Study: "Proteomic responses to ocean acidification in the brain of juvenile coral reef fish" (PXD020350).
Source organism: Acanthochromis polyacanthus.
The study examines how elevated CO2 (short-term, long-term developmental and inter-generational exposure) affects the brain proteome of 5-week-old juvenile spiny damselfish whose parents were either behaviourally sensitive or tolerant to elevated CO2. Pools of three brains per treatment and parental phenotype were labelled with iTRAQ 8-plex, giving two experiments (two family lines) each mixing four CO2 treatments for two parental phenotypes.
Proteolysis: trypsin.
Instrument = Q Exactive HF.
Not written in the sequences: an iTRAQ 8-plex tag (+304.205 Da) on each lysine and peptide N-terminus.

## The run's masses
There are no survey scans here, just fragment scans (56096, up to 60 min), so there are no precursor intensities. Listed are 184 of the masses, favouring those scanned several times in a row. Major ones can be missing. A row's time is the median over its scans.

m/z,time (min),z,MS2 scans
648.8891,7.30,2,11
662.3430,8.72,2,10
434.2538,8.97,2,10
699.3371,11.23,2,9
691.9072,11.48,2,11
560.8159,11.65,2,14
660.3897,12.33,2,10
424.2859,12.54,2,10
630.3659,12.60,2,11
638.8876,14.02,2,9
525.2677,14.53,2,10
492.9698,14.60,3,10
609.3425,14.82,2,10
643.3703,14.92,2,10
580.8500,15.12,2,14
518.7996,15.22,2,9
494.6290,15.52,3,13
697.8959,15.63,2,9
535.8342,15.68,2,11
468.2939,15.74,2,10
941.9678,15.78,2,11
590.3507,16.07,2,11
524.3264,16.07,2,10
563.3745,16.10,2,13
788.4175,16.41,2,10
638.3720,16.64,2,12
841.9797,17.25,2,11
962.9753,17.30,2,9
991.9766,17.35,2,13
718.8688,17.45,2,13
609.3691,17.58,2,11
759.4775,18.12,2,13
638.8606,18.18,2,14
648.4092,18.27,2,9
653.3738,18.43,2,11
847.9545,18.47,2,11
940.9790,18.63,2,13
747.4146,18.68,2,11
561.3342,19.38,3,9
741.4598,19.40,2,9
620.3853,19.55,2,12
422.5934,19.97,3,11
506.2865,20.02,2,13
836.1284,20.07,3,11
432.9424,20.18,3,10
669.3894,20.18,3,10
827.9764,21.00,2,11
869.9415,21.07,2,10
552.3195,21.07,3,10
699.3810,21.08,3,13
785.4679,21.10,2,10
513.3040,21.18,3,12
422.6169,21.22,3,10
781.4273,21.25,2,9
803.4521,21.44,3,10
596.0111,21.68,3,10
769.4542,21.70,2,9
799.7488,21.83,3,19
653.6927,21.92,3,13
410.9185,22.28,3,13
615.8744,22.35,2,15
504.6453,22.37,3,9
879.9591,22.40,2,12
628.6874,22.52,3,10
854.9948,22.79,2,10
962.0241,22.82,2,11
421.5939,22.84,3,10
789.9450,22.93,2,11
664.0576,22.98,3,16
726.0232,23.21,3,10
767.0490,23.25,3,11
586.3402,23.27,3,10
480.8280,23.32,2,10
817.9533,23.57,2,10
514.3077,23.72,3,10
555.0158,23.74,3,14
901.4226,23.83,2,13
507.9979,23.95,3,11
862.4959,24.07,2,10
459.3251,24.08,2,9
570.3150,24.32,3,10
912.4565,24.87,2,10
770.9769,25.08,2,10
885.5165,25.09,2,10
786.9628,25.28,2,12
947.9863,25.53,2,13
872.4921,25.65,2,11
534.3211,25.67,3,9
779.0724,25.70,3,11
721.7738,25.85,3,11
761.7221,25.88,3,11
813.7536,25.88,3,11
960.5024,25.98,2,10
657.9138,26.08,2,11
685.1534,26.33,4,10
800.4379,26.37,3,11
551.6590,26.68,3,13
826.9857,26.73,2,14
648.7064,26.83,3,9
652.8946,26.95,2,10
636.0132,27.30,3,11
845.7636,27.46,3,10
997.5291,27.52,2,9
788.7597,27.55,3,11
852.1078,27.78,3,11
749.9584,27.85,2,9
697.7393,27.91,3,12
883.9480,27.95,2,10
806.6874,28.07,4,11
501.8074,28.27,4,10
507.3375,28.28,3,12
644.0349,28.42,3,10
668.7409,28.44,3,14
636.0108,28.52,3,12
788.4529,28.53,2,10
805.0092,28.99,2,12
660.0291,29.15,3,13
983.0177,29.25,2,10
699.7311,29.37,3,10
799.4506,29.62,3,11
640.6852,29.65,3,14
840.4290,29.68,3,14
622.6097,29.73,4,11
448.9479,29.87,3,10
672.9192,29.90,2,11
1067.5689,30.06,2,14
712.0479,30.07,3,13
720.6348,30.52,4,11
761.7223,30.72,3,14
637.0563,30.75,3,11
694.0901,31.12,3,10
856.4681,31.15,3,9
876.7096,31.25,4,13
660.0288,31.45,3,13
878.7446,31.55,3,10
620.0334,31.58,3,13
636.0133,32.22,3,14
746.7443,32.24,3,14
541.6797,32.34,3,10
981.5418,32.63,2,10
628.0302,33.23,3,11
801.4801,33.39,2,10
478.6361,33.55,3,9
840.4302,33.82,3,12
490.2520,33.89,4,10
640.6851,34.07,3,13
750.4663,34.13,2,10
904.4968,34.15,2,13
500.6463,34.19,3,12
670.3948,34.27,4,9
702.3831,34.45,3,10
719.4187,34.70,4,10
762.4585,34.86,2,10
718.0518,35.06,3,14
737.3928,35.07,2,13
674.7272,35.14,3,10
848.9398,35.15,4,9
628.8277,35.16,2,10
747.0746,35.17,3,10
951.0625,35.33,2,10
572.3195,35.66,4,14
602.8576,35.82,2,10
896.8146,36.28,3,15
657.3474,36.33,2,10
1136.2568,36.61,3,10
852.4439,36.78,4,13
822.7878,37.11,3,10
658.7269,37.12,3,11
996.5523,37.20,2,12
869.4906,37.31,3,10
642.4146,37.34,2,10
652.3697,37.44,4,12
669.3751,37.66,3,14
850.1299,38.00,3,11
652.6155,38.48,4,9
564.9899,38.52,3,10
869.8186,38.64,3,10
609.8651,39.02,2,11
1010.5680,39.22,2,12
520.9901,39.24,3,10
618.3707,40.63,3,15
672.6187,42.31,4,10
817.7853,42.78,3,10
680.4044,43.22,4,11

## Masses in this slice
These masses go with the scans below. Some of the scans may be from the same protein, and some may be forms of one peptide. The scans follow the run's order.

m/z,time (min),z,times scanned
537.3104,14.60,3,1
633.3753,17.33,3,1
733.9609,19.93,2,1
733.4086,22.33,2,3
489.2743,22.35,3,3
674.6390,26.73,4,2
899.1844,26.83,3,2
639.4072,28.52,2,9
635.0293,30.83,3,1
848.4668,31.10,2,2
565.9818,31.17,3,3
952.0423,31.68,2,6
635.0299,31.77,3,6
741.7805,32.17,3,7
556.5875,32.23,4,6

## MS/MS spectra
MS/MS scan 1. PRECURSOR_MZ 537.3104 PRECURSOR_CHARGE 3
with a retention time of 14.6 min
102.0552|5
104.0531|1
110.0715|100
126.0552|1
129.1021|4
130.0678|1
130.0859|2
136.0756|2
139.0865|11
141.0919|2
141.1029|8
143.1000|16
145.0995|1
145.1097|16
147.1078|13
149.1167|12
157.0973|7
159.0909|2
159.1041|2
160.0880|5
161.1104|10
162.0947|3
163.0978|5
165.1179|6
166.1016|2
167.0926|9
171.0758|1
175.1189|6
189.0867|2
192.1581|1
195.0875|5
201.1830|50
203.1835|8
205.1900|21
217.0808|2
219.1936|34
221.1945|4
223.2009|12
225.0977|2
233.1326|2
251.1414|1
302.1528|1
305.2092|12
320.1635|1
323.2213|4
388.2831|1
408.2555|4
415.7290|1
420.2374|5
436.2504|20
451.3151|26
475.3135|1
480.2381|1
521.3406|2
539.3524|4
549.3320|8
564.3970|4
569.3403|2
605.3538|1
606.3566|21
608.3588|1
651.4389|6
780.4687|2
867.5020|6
Rank 1: MIGHSEISK, probability 98%
Marked peaks: y1 451.3151 | y3 651.4389 | y4 780.4687 | y5 867.5020 | b1 436.2504 | b2 549.3320 | b3 606.3566 | b5++ 415.7290 | b6++ 480.2381 | a1 408.2555 | a2 521.3406 | E immonium 102.0552 | M immonium 104.0531 | H immonium 110.0715 | whole tag 305.2092

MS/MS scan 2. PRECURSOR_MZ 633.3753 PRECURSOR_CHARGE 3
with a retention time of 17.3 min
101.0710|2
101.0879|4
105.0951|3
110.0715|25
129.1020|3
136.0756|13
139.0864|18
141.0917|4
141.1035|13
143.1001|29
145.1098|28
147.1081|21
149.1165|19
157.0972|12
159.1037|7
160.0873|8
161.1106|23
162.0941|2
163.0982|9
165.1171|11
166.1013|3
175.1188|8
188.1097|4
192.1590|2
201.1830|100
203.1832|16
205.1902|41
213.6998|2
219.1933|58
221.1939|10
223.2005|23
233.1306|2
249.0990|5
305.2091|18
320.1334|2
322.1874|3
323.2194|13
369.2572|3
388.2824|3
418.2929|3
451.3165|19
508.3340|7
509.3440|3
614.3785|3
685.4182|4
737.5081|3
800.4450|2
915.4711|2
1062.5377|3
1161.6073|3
Rank 1: KVFDDAYK, probability 90%
Marked peaks: y1 451.3165 | y2 614.3785 | y3 685.4182 | y4 800.4450 | y5 915.4711 | y6 1062.5377 | y7 1161.6073 | b1 737.5081 | b1++ 369.2572 | Y immonium 136.0756 | whole tag 305.2091

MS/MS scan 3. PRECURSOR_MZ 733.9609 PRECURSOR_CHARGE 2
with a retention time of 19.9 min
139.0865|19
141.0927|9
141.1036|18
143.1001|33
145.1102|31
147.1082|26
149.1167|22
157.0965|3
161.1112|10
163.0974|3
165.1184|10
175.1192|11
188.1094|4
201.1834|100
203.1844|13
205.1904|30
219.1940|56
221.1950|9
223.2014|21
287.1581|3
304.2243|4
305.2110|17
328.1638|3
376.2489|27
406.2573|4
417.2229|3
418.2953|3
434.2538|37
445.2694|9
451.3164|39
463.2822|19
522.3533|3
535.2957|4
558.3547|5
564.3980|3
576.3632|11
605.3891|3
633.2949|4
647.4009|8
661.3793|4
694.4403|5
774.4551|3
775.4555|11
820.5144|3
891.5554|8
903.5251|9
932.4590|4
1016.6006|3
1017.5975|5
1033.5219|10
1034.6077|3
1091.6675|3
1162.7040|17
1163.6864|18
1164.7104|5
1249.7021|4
Rank 1: ASIAQQLK, probability 99%
Marked peaks: y1 451.3164 | y2 564.3980 | y4 820.5144 | y5 891.5554 | y7 1091.6675 | b1 376.2489 | b2 463.2822 | b3 576.3632 | b4 647.4009 | b5 775.4555 | b6 903.5251 | b7 1016.6006 | b2-H2O 445.2694 | b3-H2O 558.3547 | whole tag 305.2110

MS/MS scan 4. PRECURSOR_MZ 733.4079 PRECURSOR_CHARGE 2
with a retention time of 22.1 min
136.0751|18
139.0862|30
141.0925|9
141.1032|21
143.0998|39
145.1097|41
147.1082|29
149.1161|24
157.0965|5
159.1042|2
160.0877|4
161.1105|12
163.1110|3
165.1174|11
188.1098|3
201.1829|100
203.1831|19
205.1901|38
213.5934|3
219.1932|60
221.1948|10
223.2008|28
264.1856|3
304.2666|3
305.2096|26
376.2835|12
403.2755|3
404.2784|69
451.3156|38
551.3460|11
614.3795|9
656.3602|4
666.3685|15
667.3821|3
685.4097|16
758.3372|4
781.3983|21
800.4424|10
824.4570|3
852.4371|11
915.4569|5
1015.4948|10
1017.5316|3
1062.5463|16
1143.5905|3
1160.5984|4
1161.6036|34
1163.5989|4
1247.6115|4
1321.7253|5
Relative to scan 2, this peptide measures about 432.30 Da lighter. The peaks in common include scan 2's y1, y2, y3, y4, y5 and y6.
Rank 1: VFDDAYK, probability 99%
Marked peaks: y1 451.3156 | y2 614.3795 | y3 685.4097 | y4 800.4424 | y5 915.4569 | y6 1062.5463 | b1 404.2784 | b2 551.3460 | b3 666.3685 | b4 781.3983 | b5 852.4371 | b6 1015.4948 | a1 376.2835 | Y immonium 136.0751 | whole tag 305.2096

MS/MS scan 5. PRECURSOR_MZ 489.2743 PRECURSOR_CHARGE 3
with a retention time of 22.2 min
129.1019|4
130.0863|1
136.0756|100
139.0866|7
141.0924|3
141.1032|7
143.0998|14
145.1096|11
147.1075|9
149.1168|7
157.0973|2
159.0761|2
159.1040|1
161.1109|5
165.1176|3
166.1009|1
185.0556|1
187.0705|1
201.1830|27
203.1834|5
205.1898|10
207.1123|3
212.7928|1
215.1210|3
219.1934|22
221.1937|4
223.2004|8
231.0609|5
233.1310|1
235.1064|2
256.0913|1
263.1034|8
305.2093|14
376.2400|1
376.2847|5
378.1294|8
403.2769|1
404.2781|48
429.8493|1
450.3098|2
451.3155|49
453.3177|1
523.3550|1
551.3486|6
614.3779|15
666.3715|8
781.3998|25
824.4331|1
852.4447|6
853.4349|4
Same neutral mass as scan 4, in a different charge state and at about the same time. Shared peaks include scan 4's b1, b2, b3, b4, y1 and y2.
Rank 1: VFDDAYK, probability 99%
Marked peaks: y1 451.3155 | y2 614.3779 | b1 404.2781 | b2 551.3486 | b3 666.3715 | b4 781.3998 | a1 376.2847 | a2 523.3550 | internal DA-CO 159.0761 | internal DA 187.0705 | internal AY-CO 207.1123 | internal DD 231.0609 | internal AY 235.1064 | internal FD 263.1034 | internal FDD 378.1294 | Y immonium 136.0756 | whole tag 305.2093

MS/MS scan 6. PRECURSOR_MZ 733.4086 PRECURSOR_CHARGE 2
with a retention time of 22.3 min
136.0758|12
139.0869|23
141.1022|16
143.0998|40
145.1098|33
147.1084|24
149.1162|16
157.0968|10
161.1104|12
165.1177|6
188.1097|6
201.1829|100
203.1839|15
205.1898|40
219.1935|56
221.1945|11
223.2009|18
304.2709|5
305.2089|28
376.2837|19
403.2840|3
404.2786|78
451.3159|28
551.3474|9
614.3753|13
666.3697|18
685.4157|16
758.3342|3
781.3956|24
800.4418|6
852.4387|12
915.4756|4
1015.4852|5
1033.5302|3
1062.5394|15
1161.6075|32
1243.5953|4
The same precursor as scan 4 and at about the same time. Shared peaks include that scan's b5, b6, y1, y2, y3, y4, y5 and y6.
Rank 1: VFDDAYK, probability 99%
Marked peaks: y1 451.3159 | y2 614.3753 | y3 685.4157 | y4 800.4418 | y5 915.4756 | y6 1062.5394 | b1 404.2786 | b2 551.3474 | b3 666.3697 | b4 781.3956 | b5 852.4387 | b6 1015.4852 | a1 376.2837 | Y immonium 136.0758 | whole tag 305.2089

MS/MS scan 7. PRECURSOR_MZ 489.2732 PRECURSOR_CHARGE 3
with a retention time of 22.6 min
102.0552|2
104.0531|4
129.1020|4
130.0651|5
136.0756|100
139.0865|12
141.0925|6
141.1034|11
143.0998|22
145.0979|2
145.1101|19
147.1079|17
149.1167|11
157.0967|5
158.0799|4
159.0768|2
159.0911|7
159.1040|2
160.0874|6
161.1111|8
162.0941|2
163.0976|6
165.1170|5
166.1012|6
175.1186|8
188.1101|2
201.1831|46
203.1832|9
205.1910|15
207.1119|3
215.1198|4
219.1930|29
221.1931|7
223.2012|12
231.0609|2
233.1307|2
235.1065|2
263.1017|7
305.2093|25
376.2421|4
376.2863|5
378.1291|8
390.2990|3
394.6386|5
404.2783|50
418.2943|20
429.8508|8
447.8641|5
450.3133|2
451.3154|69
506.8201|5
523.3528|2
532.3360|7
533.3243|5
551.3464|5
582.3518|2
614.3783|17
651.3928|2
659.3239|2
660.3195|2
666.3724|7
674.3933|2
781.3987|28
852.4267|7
Same precursor as scan 5 and at about the same time. Recurring here: that scan's b1, b2, b3, b4, y1 and y2.
Rank 1: VFDDAYK, probability 99%
Marked peaks: y1 451.3154 | y2 614.3783 | b1 404.2783 | b2 551.3464 | b3 666.3724 | b4 781.3987 | a1 376.2863 | a2 523.3528 | internal AY-CO 207.1119 | internal DD 231.0609 | internal AY 235.1065 | internal FD 263.1017 | internal FDD 378.1291 | Y immonium 136.0756 | whole tag 305.2093

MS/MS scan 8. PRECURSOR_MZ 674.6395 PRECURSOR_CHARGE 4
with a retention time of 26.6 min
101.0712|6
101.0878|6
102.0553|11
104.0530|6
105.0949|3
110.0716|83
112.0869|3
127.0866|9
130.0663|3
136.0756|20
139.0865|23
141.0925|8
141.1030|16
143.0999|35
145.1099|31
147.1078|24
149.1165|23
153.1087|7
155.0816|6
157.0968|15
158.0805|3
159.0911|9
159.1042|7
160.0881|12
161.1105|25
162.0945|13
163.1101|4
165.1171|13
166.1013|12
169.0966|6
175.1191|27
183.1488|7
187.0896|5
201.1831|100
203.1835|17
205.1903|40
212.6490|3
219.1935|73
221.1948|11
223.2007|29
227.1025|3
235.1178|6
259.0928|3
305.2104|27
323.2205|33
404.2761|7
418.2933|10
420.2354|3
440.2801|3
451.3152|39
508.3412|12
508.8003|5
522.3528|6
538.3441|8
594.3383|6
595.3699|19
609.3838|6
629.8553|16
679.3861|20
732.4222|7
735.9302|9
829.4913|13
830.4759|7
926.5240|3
Rank 1: NSDRTPLVAVLLEGPPHSGK, probability 99%
Marked peaks: y1 451.3152 | y2 508.3412 | y3 595.3699 | y4 732.4222 | y5 829.4913 | y6 926.5240 | b8++ 594.3383 | b9++ 629.8553 | b10++ 679.3861 | b11++ 735.9302 | E immonium 102.0553 | H immonium 110.0716 | R-NH3 immonium 112.0869 | whole tag 305.2104

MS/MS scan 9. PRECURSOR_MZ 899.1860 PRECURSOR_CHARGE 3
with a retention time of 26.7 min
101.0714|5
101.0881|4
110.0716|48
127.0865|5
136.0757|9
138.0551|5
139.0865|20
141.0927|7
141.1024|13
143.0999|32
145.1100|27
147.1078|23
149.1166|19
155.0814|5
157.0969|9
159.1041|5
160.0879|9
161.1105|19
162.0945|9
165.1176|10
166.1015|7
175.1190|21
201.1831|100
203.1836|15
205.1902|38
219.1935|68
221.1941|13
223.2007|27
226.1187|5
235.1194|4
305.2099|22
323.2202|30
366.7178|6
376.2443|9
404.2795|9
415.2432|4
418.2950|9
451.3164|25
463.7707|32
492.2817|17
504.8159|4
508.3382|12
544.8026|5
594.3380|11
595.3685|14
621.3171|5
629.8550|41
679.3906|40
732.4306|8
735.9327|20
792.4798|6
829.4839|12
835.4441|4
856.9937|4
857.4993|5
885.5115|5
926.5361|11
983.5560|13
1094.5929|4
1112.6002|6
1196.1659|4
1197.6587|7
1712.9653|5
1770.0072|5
The same neutral mass as scan 8, at another charge and at about the same time. Recurring here: scan 8's b10++, b11++, y1, y2, y3, y4, y5 and y6.
Rank 1: NSDRTPLVAVLLEGPPHSGK, probability 99%
Marked peaks: y1 451.3164 | y2 508.3382 | y3 595.3685 | y4 732.4306 | y4++ 366.7178 | y5 829.4839 | y5++ 415.2432 | y6 926.5361 | y6++ 463.7707 | y7 983.5560 | y7++ 492.2817 | y8 1112.6002 | b3 621.3171 | b7++ 544.8026 | b8++ 594.3380 | b9++ 629.8550 | b10++ 679.3906 | b11++ 735.9327 | b12++ 792.4798 | b13 1712.9653 | b13++ 856.9937 | b14 1770.0072 | b14++ 885.5115 | b18++ 1094.5929 | H immonium 110.0716 | whole tag 305.2099 | b13++ isotope 857.4993

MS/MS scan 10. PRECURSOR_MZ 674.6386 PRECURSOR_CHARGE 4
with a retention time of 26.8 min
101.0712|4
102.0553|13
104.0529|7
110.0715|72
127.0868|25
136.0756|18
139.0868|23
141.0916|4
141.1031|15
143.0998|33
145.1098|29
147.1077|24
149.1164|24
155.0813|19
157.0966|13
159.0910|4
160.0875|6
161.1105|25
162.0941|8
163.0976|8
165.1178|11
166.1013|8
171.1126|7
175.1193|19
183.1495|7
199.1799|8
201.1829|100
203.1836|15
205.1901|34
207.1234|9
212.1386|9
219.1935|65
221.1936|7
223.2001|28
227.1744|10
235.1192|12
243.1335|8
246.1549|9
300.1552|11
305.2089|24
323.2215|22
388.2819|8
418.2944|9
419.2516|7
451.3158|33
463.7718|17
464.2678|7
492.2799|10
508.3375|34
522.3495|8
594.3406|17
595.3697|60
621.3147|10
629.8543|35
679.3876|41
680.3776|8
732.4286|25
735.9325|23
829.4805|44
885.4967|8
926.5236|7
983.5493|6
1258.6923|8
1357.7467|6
The same precursor as scan 8 and at about the same time. Shared peaks include that scan's b10++, b11++, y1, y2, y3, y4, y5 and y6.
Rank 1: NSDRTPLVAVLLEGPPHSGK, probability 99%
Marked peaks: y1 451.3158 | y2 508.3375 | y3 595.3697 | y4 732.4286 | y5 829.4805 | y6 926.5236 | y6++ 463.7718 | y7 983.5493 | y7++ 492.2799 | b1 419.2516 | b3 621.3147 | b8++ 594.3406 | b9 1258.6923 | b9++ 629.8543 | b10++ 679.3876 | b11++ 735.9325 | b14++ 885.4967 | internal LEG 300.1552 | E immonium 102.0553 | H immonium 110.0715 | whole tag 305.2089

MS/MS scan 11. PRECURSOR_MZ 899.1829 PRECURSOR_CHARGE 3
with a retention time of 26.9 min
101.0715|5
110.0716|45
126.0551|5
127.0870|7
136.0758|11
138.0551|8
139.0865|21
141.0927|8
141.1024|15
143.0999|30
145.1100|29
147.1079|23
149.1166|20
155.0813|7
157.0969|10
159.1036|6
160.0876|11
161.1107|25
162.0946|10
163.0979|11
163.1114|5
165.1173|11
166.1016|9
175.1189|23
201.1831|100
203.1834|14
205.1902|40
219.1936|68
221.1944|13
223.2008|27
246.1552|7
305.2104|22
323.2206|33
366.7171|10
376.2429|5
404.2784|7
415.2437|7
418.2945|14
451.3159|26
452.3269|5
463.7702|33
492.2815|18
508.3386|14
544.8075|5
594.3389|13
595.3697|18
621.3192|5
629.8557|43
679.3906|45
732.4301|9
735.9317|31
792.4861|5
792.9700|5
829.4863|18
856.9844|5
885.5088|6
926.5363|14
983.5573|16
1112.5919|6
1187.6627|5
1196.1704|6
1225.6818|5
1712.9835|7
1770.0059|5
Same neutral mass as scan 10, in a different charge state and at about the same time. Recurring here: scan 10's y2, y3, y4, y5, y6, y6++, y7 and y7++.
Rank 1: NSDRTPLVAVLLEGPPHSGK, probability 99%
Marked peaks: y1 451.3159 | y2 508.3386 | y3 595.3697 | y4 732.4301 | y4++ 366.7171 | y5 829.4863 | y5++ 415.2437 | y6 926.5363 | y6++ 463.7702 | y7 983.5573 | y7++ 492.2815 | y8 1112.5919 | y9 1225.6818 | b3 621.3192 | b7++ 544.8075 | b8 1187.6627 | b8++ 594.3389 | b9++ 629.8557 | b10++ 679.3906 | b11++ 735.9317 | b13 1712.9835 | b13++ 856.9844 | b14 1770.0059 | b14++ 885.5088 | H immonium 110.0716 | whole tag 305.2104

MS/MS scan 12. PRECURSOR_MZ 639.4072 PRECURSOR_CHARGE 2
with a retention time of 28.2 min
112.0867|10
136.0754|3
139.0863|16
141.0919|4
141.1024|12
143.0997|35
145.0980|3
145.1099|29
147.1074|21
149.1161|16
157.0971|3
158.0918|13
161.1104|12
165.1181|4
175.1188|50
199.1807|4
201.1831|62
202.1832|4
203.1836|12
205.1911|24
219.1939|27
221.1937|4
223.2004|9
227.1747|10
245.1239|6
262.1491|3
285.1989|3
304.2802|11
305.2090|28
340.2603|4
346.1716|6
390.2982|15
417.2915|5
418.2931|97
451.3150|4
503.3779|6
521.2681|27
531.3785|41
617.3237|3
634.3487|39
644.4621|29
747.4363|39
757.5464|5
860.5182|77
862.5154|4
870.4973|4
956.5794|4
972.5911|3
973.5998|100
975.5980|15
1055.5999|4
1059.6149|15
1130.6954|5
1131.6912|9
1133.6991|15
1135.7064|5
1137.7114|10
Rank 1: LLIIGTTSR, probability 99%
Marked peaks: y1 175.1188 | y2 262.1491 | y5 521.2681 | y6 634.3487 | y7 747.4363 | y8 860.5182 | b1 418.2931 | b2 531.3785 | b3 644.4621 | b4 757.5464 | y1-NH3 158.0918 | y2-NH3 245.1239 | y3-NH3 346.1716 | y6-NH3 617.3237 | a1 390.2982 | a2 503.3779 | internal LI-CO 199.1807 | internal LI 227.1747 | internal LII 340.2603 | R-NH3 immonium 112.0867 | whole tag 305.2090

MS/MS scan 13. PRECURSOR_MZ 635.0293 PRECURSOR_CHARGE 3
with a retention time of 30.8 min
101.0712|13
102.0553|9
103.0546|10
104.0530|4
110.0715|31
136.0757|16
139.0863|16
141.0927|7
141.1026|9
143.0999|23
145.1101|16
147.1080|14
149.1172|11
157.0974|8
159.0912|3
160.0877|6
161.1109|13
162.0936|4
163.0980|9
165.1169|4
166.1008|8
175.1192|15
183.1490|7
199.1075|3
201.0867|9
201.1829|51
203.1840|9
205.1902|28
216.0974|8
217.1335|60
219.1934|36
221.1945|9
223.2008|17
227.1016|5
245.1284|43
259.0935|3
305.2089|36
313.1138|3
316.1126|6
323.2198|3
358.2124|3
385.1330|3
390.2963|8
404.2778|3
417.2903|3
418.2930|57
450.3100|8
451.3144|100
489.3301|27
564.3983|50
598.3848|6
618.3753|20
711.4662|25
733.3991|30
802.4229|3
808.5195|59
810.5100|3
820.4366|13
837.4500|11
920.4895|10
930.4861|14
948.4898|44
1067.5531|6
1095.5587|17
Rank 1: IAEDSQFPFIK, probability 99%
Marked peaks: y1 451.3144 | y2 564.3983 | y3 711.4662 | y4 808.5195 | b1 418.2930 | b2 489.3301 | b3 618.3753 | b4 733.3991 | b5 820.4366 | b6 948.4898 | b7 1095.5587 | b5-H2O 802.4229 | b6-H2O 930.4861 | a1 390.2963 | a6 920.4895 | internal AE 201.0867 | internal SQ 216.0974 | internal FP-CO 217.1335 | internal FP 245.1284 | internal AED 316.1126 | internal PFI 358.2124 | Q immonium 101.0712 | E immonium 102.0553 | whole tag 305.2089

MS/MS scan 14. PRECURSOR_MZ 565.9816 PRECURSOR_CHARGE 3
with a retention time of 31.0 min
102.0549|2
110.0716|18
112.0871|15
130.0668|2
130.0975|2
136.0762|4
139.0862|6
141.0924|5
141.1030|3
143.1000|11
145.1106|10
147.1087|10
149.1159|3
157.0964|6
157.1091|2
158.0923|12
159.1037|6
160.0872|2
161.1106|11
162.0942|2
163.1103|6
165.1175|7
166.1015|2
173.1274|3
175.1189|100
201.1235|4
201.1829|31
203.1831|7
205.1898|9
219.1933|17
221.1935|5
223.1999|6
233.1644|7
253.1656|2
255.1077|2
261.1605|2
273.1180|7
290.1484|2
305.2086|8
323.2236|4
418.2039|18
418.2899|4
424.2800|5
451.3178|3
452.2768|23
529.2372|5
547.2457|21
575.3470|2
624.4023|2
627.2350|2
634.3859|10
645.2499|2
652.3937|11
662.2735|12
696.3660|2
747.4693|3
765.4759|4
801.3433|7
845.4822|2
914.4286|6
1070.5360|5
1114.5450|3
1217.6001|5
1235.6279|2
Rank 1: FLSLLRDEGADR, probability 99%
Marked peaks: y1 175.1189 | y2 290.1484 | y4 418.2039 | y5 547.2457 | y6 662.2735 | b1 452.2768 | b3 652.3937 | b4 765.4759 | b7++ 575.3470 | y1-H2O 157.1091 | y1-NH3 158.0923 | y2-NH3 273.1180 | y5-H2O 529.2372 | y6-NH3 645.2499 | y7-NH3 801.3433 | y8-NH3 914.4286 | y10-NH3 1114.5450 | b3-H2O 634.3859 | b4-H2O 747.4693 | a1 424.2800 | a3 624.4023 | internal LS-CO 173.1274 | internal LS 201.1235 | E immonium 102.0549 | R-NH3 immonium 112.0871

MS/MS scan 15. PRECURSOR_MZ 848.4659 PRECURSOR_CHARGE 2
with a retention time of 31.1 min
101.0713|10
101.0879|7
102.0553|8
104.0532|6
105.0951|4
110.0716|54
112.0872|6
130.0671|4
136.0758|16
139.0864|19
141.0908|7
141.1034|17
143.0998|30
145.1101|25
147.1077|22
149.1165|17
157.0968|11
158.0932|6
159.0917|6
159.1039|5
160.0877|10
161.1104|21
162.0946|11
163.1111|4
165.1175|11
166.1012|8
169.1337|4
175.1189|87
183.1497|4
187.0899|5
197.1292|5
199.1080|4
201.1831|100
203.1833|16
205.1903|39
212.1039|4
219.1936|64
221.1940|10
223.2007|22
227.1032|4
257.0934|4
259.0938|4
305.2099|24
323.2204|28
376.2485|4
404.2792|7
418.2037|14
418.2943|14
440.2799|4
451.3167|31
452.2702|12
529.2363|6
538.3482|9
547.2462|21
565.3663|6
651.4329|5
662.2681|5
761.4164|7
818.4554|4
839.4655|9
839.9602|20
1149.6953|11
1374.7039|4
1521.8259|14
Same neutral mass as scan 14, in a different charge state and at about the same time. The peaks in common include scan 14's y1, y4, y5 and y6.
Rank 1: FLSLLRDEGADR, probability 90%
Marked peaks: y1 175.1189 | y4 418.2037 | y5 547.2462 | y6 662.2681 | b2 565.3663 | b7 1149.6953 | b11 1521.8259 | b11++ 761.4164 | y1-NH3 158.0932 | y5-H2O 529.2363 | parent-H2O++ 839.4655 | parent-NH3++ 839.9602 | E immonium 102.0553 | R-NH3 immonium 112.0872

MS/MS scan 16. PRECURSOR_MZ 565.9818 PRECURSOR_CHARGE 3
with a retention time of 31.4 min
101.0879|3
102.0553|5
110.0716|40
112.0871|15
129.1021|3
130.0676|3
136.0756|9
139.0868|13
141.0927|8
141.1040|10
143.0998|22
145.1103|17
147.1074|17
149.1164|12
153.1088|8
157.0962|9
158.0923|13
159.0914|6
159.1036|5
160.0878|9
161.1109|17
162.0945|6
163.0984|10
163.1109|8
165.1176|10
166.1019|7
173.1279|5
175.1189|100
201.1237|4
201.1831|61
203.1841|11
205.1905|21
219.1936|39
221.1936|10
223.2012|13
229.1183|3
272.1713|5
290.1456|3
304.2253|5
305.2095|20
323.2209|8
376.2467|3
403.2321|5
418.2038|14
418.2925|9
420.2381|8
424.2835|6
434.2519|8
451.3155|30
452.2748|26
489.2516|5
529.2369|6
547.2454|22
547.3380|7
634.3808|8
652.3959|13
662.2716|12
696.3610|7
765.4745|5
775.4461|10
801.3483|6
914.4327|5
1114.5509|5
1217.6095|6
The same precursor as scan 14 and at about the same time. Recurring here: scan 14's b1, b3, b4, y1, y2, y4, y5 and y6.
Rank 1: FLSLLRDEGADR, probability 99%
Marked peaks: y1 175.1189 | y2 290.1456 | y4 418.2038 | y5 547.2454 | y6 662.2716 | b1 452.2748 | b3 652.3959 | b4 765.4745 | y1-NH3 158.0923 | y5-H2O 529.2369 | y7-NH3 801.3483 | y8-NH3 914.4327 | y10-NH3 1114.5509 | b3-H2O 634.3808 | a1 424.2835 | E immonium 102.0553 | R-NH3 immonium 112.0871 | whole tag 305.2095

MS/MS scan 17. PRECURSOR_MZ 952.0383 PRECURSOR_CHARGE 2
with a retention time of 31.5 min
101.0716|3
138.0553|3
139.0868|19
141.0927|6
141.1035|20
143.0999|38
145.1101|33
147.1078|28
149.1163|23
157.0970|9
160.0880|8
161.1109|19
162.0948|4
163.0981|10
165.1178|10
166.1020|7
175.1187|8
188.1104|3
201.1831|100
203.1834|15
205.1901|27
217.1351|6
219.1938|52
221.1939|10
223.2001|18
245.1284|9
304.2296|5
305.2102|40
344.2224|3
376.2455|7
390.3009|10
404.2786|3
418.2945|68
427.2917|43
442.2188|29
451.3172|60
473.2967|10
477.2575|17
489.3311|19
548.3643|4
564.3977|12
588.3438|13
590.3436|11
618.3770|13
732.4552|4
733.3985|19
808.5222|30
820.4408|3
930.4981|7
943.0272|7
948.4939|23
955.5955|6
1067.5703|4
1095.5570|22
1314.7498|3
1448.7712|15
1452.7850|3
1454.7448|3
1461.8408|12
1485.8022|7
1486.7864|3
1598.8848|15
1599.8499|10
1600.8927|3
Same neutral mass as scan 13, at another charge. Shared peaks include that scan's b3, b4, b5, b6, b7, y1, y2 and y4.
Rank 1: IAEDSQFPFIK, probability 99%
Marked peaks: y1 451.3172 | y2 564.3977 | y4 808.5222 | y5 955.5955 | y10 1485.8022 | b1 418.2945 | b2 489.3311 | b3 618.3770 | b4 733.3985 | b5 820.4408 | b6 948.4939 | b7 1095.5570 | b10 1452.7850 | b6-H2O 930.4981 | a1 390.3009 | a7 1067.5703 | parent-H2O++ 943.0272 | Q immonium 101.0716 | whole tag 305.2102

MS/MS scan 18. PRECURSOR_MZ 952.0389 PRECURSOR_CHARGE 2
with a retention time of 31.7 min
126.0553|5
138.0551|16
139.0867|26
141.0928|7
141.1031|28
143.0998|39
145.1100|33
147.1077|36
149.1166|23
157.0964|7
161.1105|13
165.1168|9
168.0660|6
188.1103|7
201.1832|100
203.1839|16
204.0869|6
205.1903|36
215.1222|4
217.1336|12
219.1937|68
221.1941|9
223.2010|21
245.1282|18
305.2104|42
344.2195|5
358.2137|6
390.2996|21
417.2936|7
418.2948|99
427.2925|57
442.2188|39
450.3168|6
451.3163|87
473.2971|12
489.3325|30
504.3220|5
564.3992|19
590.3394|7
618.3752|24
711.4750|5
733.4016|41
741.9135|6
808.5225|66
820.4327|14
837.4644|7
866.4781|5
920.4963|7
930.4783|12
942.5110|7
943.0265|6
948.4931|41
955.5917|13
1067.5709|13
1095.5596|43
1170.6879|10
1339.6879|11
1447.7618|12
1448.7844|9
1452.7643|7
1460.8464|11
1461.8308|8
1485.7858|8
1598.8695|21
The same precursor as scan 17 and at about the same time. The peaks in common include scan 17's b6, b7, b10, y1, y2, y4, y5 and y10.
Rank 1: IAEDSQFPFIK, probability 99%
Marked peaks: y1 451.3163 | y2 564.3992 | y3 711.4750 | y4 808.5225 | y5 955.5917 | y7 1170.6879 | y10 1485.7858 | b1 418.2948 | b2 489.3325 | b3 618.3752 | b4 733.4016 | b5 820.4327 | b6 948.4931 | b7 1095.5596 | b9 1339.6879 | b10 1452.7643 | b6-H2O 930.4783 | a1 390.2996 | a6 920.4963 | a7 1067.5709 | parent-H2O++ 943.0265 | internal PFI 358.2137 | whole tag 305.2104

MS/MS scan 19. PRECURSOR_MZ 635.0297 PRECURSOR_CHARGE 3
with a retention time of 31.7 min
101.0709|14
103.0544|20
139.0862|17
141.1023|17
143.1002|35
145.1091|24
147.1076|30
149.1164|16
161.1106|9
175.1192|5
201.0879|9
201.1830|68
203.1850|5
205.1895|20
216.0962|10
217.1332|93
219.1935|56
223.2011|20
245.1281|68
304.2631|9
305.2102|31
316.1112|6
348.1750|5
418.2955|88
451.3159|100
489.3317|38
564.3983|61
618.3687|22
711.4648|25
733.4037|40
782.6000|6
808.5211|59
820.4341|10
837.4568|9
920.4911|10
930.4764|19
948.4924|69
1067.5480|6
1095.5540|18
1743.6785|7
The same precursor as scan 13. Shared peaks include scan 13's b4, b5, b6, b7, y1, y2, y3 and y4.
Rank 1: IAEDSQFPFIK, probability 99%
Marked peaks: y1 451.3159 | y2 564.3983 | y3 711.4648 | y4 808.5211 | b1 418.2955 | b2 489.3317 | b3 618.3687 | b4 733.4037 | b5 820.4341 | b6 948.4924 | b7 1095.5540 | b6-H2O 930.4764 | a6 920.4911 | internal AE 201.0879 | internal SQ 216.0962 | internal FP-CO 217.1332 | internal FP 245.1281 | internal AED 316.1112 | Q immonium 101.0709 | whole tag 305.2102

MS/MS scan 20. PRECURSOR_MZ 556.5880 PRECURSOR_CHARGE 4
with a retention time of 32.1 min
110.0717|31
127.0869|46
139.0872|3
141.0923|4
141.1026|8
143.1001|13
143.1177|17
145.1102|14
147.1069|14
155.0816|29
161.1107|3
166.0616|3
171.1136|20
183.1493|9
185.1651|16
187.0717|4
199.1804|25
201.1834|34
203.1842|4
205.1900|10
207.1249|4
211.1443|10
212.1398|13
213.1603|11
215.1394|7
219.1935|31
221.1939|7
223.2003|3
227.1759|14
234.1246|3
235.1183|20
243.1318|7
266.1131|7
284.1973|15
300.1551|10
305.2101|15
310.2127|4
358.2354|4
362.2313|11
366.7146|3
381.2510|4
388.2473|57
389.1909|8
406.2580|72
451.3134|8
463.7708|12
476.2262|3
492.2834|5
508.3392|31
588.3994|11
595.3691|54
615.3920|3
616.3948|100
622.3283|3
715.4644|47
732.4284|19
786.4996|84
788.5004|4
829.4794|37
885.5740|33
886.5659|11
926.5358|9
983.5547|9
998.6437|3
Compared with scan 10, this peptide measures about 472.20 Da lighter. Recurring here: scan 10's y2, y3, y4, y5, y6, y6++, y7 and y7++. Moved by the same mass: that scan's b9 to 786.4996 (b5 here).
Rank 1: TPLVAVLLEGPPHSGK, probability 99%
Marked peaks: y1 451.3134 | y2 508.3392 | y3 595.3691 | y4 732.4284 | y4++ 366.7146 | y5 829.4794 | y6 926.5358 | y6++ 463.7708 | y7 983.5547 | y7++ 492.2834 | b1 406.2580 | b3 616.3948 | b4 715.4644 | b5 786.4996 | b6 885.5740 | b7 998.6437 | a3 588.3994 | internal GP-CO 127.0869 | internal VA-CO 143.1177 | internal GP 155.0816 | internal VA 171.1136 | internal PL-CO 183.1493 | internal LV-CO 185.1651 | internal EG 187.0717 | internal LL-CO 199.1804 | internal PH-CO 207.1249 | internal PL 211.1443 | internal LV 213.1603 | internal LE-CO 215.1394 | internal LL 227.1759 | internal PH 235.1183 | internal LE 243.1318 | internal LVA 284.1973 | internal LEG 300.1551 | internal PLV 310.2127 | internal PLVA 381.2510 | internal GPPH 389.1909 | internal PPHSG 476.2262 | H immonium 110.0717 | whole tag 305.2101

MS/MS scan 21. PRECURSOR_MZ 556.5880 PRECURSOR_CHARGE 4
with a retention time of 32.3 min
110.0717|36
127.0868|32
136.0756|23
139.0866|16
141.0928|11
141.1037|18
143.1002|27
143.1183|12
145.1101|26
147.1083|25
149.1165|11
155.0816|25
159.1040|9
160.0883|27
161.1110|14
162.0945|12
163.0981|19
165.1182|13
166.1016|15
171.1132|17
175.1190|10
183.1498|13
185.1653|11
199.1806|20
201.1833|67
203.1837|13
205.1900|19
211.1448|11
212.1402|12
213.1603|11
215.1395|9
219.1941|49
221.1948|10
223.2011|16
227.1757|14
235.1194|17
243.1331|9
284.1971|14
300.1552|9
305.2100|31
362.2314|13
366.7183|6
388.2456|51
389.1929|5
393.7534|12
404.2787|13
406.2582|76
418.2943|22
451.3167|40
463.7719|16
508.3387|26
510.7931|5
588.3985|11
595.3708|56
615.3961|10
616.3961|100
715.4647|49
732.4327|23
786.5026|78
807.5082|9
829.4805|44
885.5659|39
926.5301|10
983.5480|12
Same precursor as scan 20 and at about the same time. Shared peaks include that scan's y2, y3, y4, y4++, y5, y6, y6++ and y7.
Rank 1: TPLVAVLLEGPPHSGK, probability 99%
Marked peaks: y1 451.3167 | y2 508.3387 | y3 595.3708 | y4 732.4327 | y4++ 366.7183 | y5 829.4805 | y6 926.5301 | y6++ 463.7719 | y7 983.5480 | b1 406.2582 | b3 616.3961 | b4 715.4647 | b5 786.5026 | b6 885.5659 | a3 588.3985 | internal GP-CO 127.0868 | internal VA-CO 143.1183 | internal GP 155.0816 | internal VA 171.1132 | internal PL-CO 183.1498 | internal LV-CO 185.1653 | internal LL-CO 199.1806 | internal PL 211.1448 | internal LV 213.1603 | internal LE-CO 215.1395 | internal LL 227.1757 | internal PH 235.1194 | internal LE 243.1331 | internal LVA 284.1971 | internal LEG 300.1552 | internal GPPH 389.1929 | H immonium 110.0717 | whole tag 305.2100

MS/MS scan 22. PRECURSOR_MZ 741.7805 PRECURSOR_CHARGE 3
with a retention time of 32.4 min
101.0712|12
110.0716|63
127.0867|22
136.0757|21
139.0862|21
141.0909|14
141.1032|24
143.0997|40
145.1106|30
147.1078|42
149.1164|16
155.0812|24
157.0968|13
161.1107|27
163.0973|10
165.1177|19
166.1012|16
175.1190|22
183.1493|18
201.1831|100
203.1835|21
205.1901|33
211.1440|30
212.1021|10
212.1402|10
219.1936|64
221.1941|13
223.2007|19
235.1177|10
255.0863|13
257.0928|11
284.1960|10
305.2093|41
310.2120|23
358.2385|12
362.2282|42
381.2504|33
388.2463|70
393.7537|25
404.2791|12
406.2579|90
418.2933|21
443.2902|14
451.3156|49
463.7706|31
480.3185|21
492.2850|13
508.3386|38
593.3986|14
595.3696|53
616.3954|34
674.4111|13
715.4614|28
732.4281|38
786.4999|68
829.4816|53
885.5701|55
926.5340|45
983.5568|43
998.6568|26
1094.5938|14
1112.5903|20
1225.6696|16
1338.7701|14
The same neutral mass as scan 20, at another charge and at about the same time. Shared peaks include scan 20's y2, y3, y4, y5, y6, y6++, y7 and y7++.
Rank 1: TPLVAVLLEGPPHSGK, probability 99%
Marked peaks: y1 451.3156 | y2 508.3386 | y3 595.3696 | y4 732.4281 | y5 829.4816 | y6 926.5340 | y6++ 463.7706 | y7 983.5568 | y7++ 492.2850 | y8 1112.5903 | y9 1225.6696 | y10 1338.7701 | b1 406.2579 | b3 616.3954 | b4 715.4614 | b5 786.4999 | b6 885.5701 | b7 998.6568 | y8-H2O 1094.5938 | internal GP-CO 127.0867 | internal GP 155.0812 | internal PL-CO 183.1493 | internal PL 211.1440 | internal PH 235.1177 | internal LVA 284.1960 | internal PLV 310.2120 | internal PLVA 381.2504 | internal PLVAV 480.3185 | internal PLVAVL 593.3986 | H immonium 110.0716 | whole tag 305.2093

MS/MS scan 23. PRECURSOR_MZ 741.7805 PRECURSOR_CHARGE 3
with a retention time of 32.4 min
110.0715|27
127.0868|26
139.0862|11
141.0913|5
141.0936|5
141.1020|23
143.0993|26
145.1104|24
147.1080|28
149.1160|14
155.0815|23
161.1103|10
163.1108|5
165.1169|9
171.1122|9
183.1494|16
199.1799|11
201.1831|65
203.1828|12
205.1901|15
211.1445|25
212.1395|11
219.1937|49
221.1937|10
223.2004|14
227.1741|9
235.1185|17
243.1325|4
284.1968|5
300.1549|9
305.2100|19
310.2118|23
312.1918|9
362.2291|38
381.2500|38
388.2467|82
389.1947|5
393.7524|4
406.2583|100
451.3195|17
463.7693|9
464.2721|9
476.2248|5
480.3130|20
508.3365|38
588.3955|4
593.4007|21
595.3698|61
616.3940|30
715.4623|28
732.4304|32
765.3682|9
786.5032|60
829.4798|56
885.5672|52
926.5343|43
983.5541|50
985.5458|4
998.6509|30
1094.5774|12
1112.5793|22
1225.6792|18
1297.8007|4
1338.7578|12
The same precursor as scan 22 and at about the same time. Recurring here: scan 22's y3, y4, y5, y6, y6++, y7, y9 and y10.
Rank 1: TPLVAVLLEGPPHSGK, probability 99%
Marked peaks: y1 451.3195 | y2 508.3365 | y3 595.3698 | y4 732.4304 | y5 829.4798 | y6 926.5343 | y6++ 463.7693 | y7 983.5541 | y9 1225.6792 | y10 1338.7578 | b1 406.2583 | b3 616.3940 | b4 715.4623 | b5 786.5032 | b6 885.5672 | b7 998.6509 | b10 1297.8007 | y8-H2O 1094.5774 | a3 588.3955 | internal GP-CO 127.0868 | internal GP 155.0815 | internal VA 171.1122 | internal PL-CO 183.1494 | internal LL-CO 199.1799 | internal PL 211.1445 | internal LL 227.1741 | internal PH 235.1185 | internal LE 243.1325 | internal LVA 284.1968 | internal LEG 300.1549 | internal PLV 310.2118 | internal PLVA 381.2500 | internal GPPH 389.1947 | internal PPHSG 476.2248 | internal PLVAV 480.3130 | internal PLVAVL 593.4007 | H immonium 110.0715 | whole tag 305.2100 | y6++ isotope 464.2721

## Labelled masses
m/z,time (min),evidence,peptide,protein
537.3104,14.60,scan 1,MIGHSEISK,Vesicle-fusing ATPase (A0A3Q1GQH4)
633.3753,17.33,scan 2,KVFDDAYK,Vesicle-fusing ATPase (A0A3Q1GQH4)
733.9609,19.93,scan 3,ASIAQQLK,Vesicle-fusing ATPase (A0A3Q1GQH4)
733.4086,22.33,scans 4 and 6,VFDDAYK,Vesicle-fusing ATPase (A0A3Q1GQH4)
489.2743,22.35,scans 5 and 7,VFDDAYK,Vesicle-fusing ATPase (A0A3Q1GQH4)
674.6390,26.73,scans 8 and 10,NSDRTPLVAVLLEGPPHSGK,Vesicle-fusing ATPase (A0A3Q1GQH4)
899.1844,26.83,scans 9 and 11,NSDRTPLVAVLLEGPPHSGK,Vesicle-fusing ATPase (A0A3Q1GQH4)
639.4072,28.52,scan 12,LLIIGTTSR,Vesicle-fusing ATPase (A0A3Q1GQH4)
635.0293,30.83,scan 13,IAEDSQFPFIK,Vesicle-fusing ATPase (A0A3Q1GQH4)
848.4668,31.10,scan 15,FLSLLRDEGADR,Vesicle-fusing ATPase (A0A3Q1GQH4)
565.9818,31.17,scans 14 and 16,FLSLLRDEGADR,Vesicle-fusing ATPase (A0A3Q1GQH4)
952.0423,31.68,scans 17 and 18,IAEDSQFPFIK,Vesicle-fusing ATPase (A0A3Q1GQH4)
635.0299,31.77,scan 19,IAEDSQFPFIK,Vesicle-fusing ATPase (A0A3Q1GQH4)
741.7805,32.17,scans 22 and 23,TPLVAVLLEGPPHSGK,Vesicle-fusing ATPase (A0A3Q1GQH4)
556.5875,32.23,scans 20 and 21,TPLVAVLLEGPPHSGK,Vesicle-fusing ATPase (A0A3Q1GQH4)

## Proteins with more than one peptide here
- Scans 1, 2, 3, 4, 5, 6, 7, 8, 9, 10, 11, 12, 13, 14, 15, 16, 17, 18, 19, 20, 21, 22 and 23: 9 peptides of Vesicle-fusing ATPase (A0A3Q1GQH4). These scans cover residues 536-555, 562-572, 579-587, 593-600, 646-654, 698-705 and 735-746 of its 750 residues.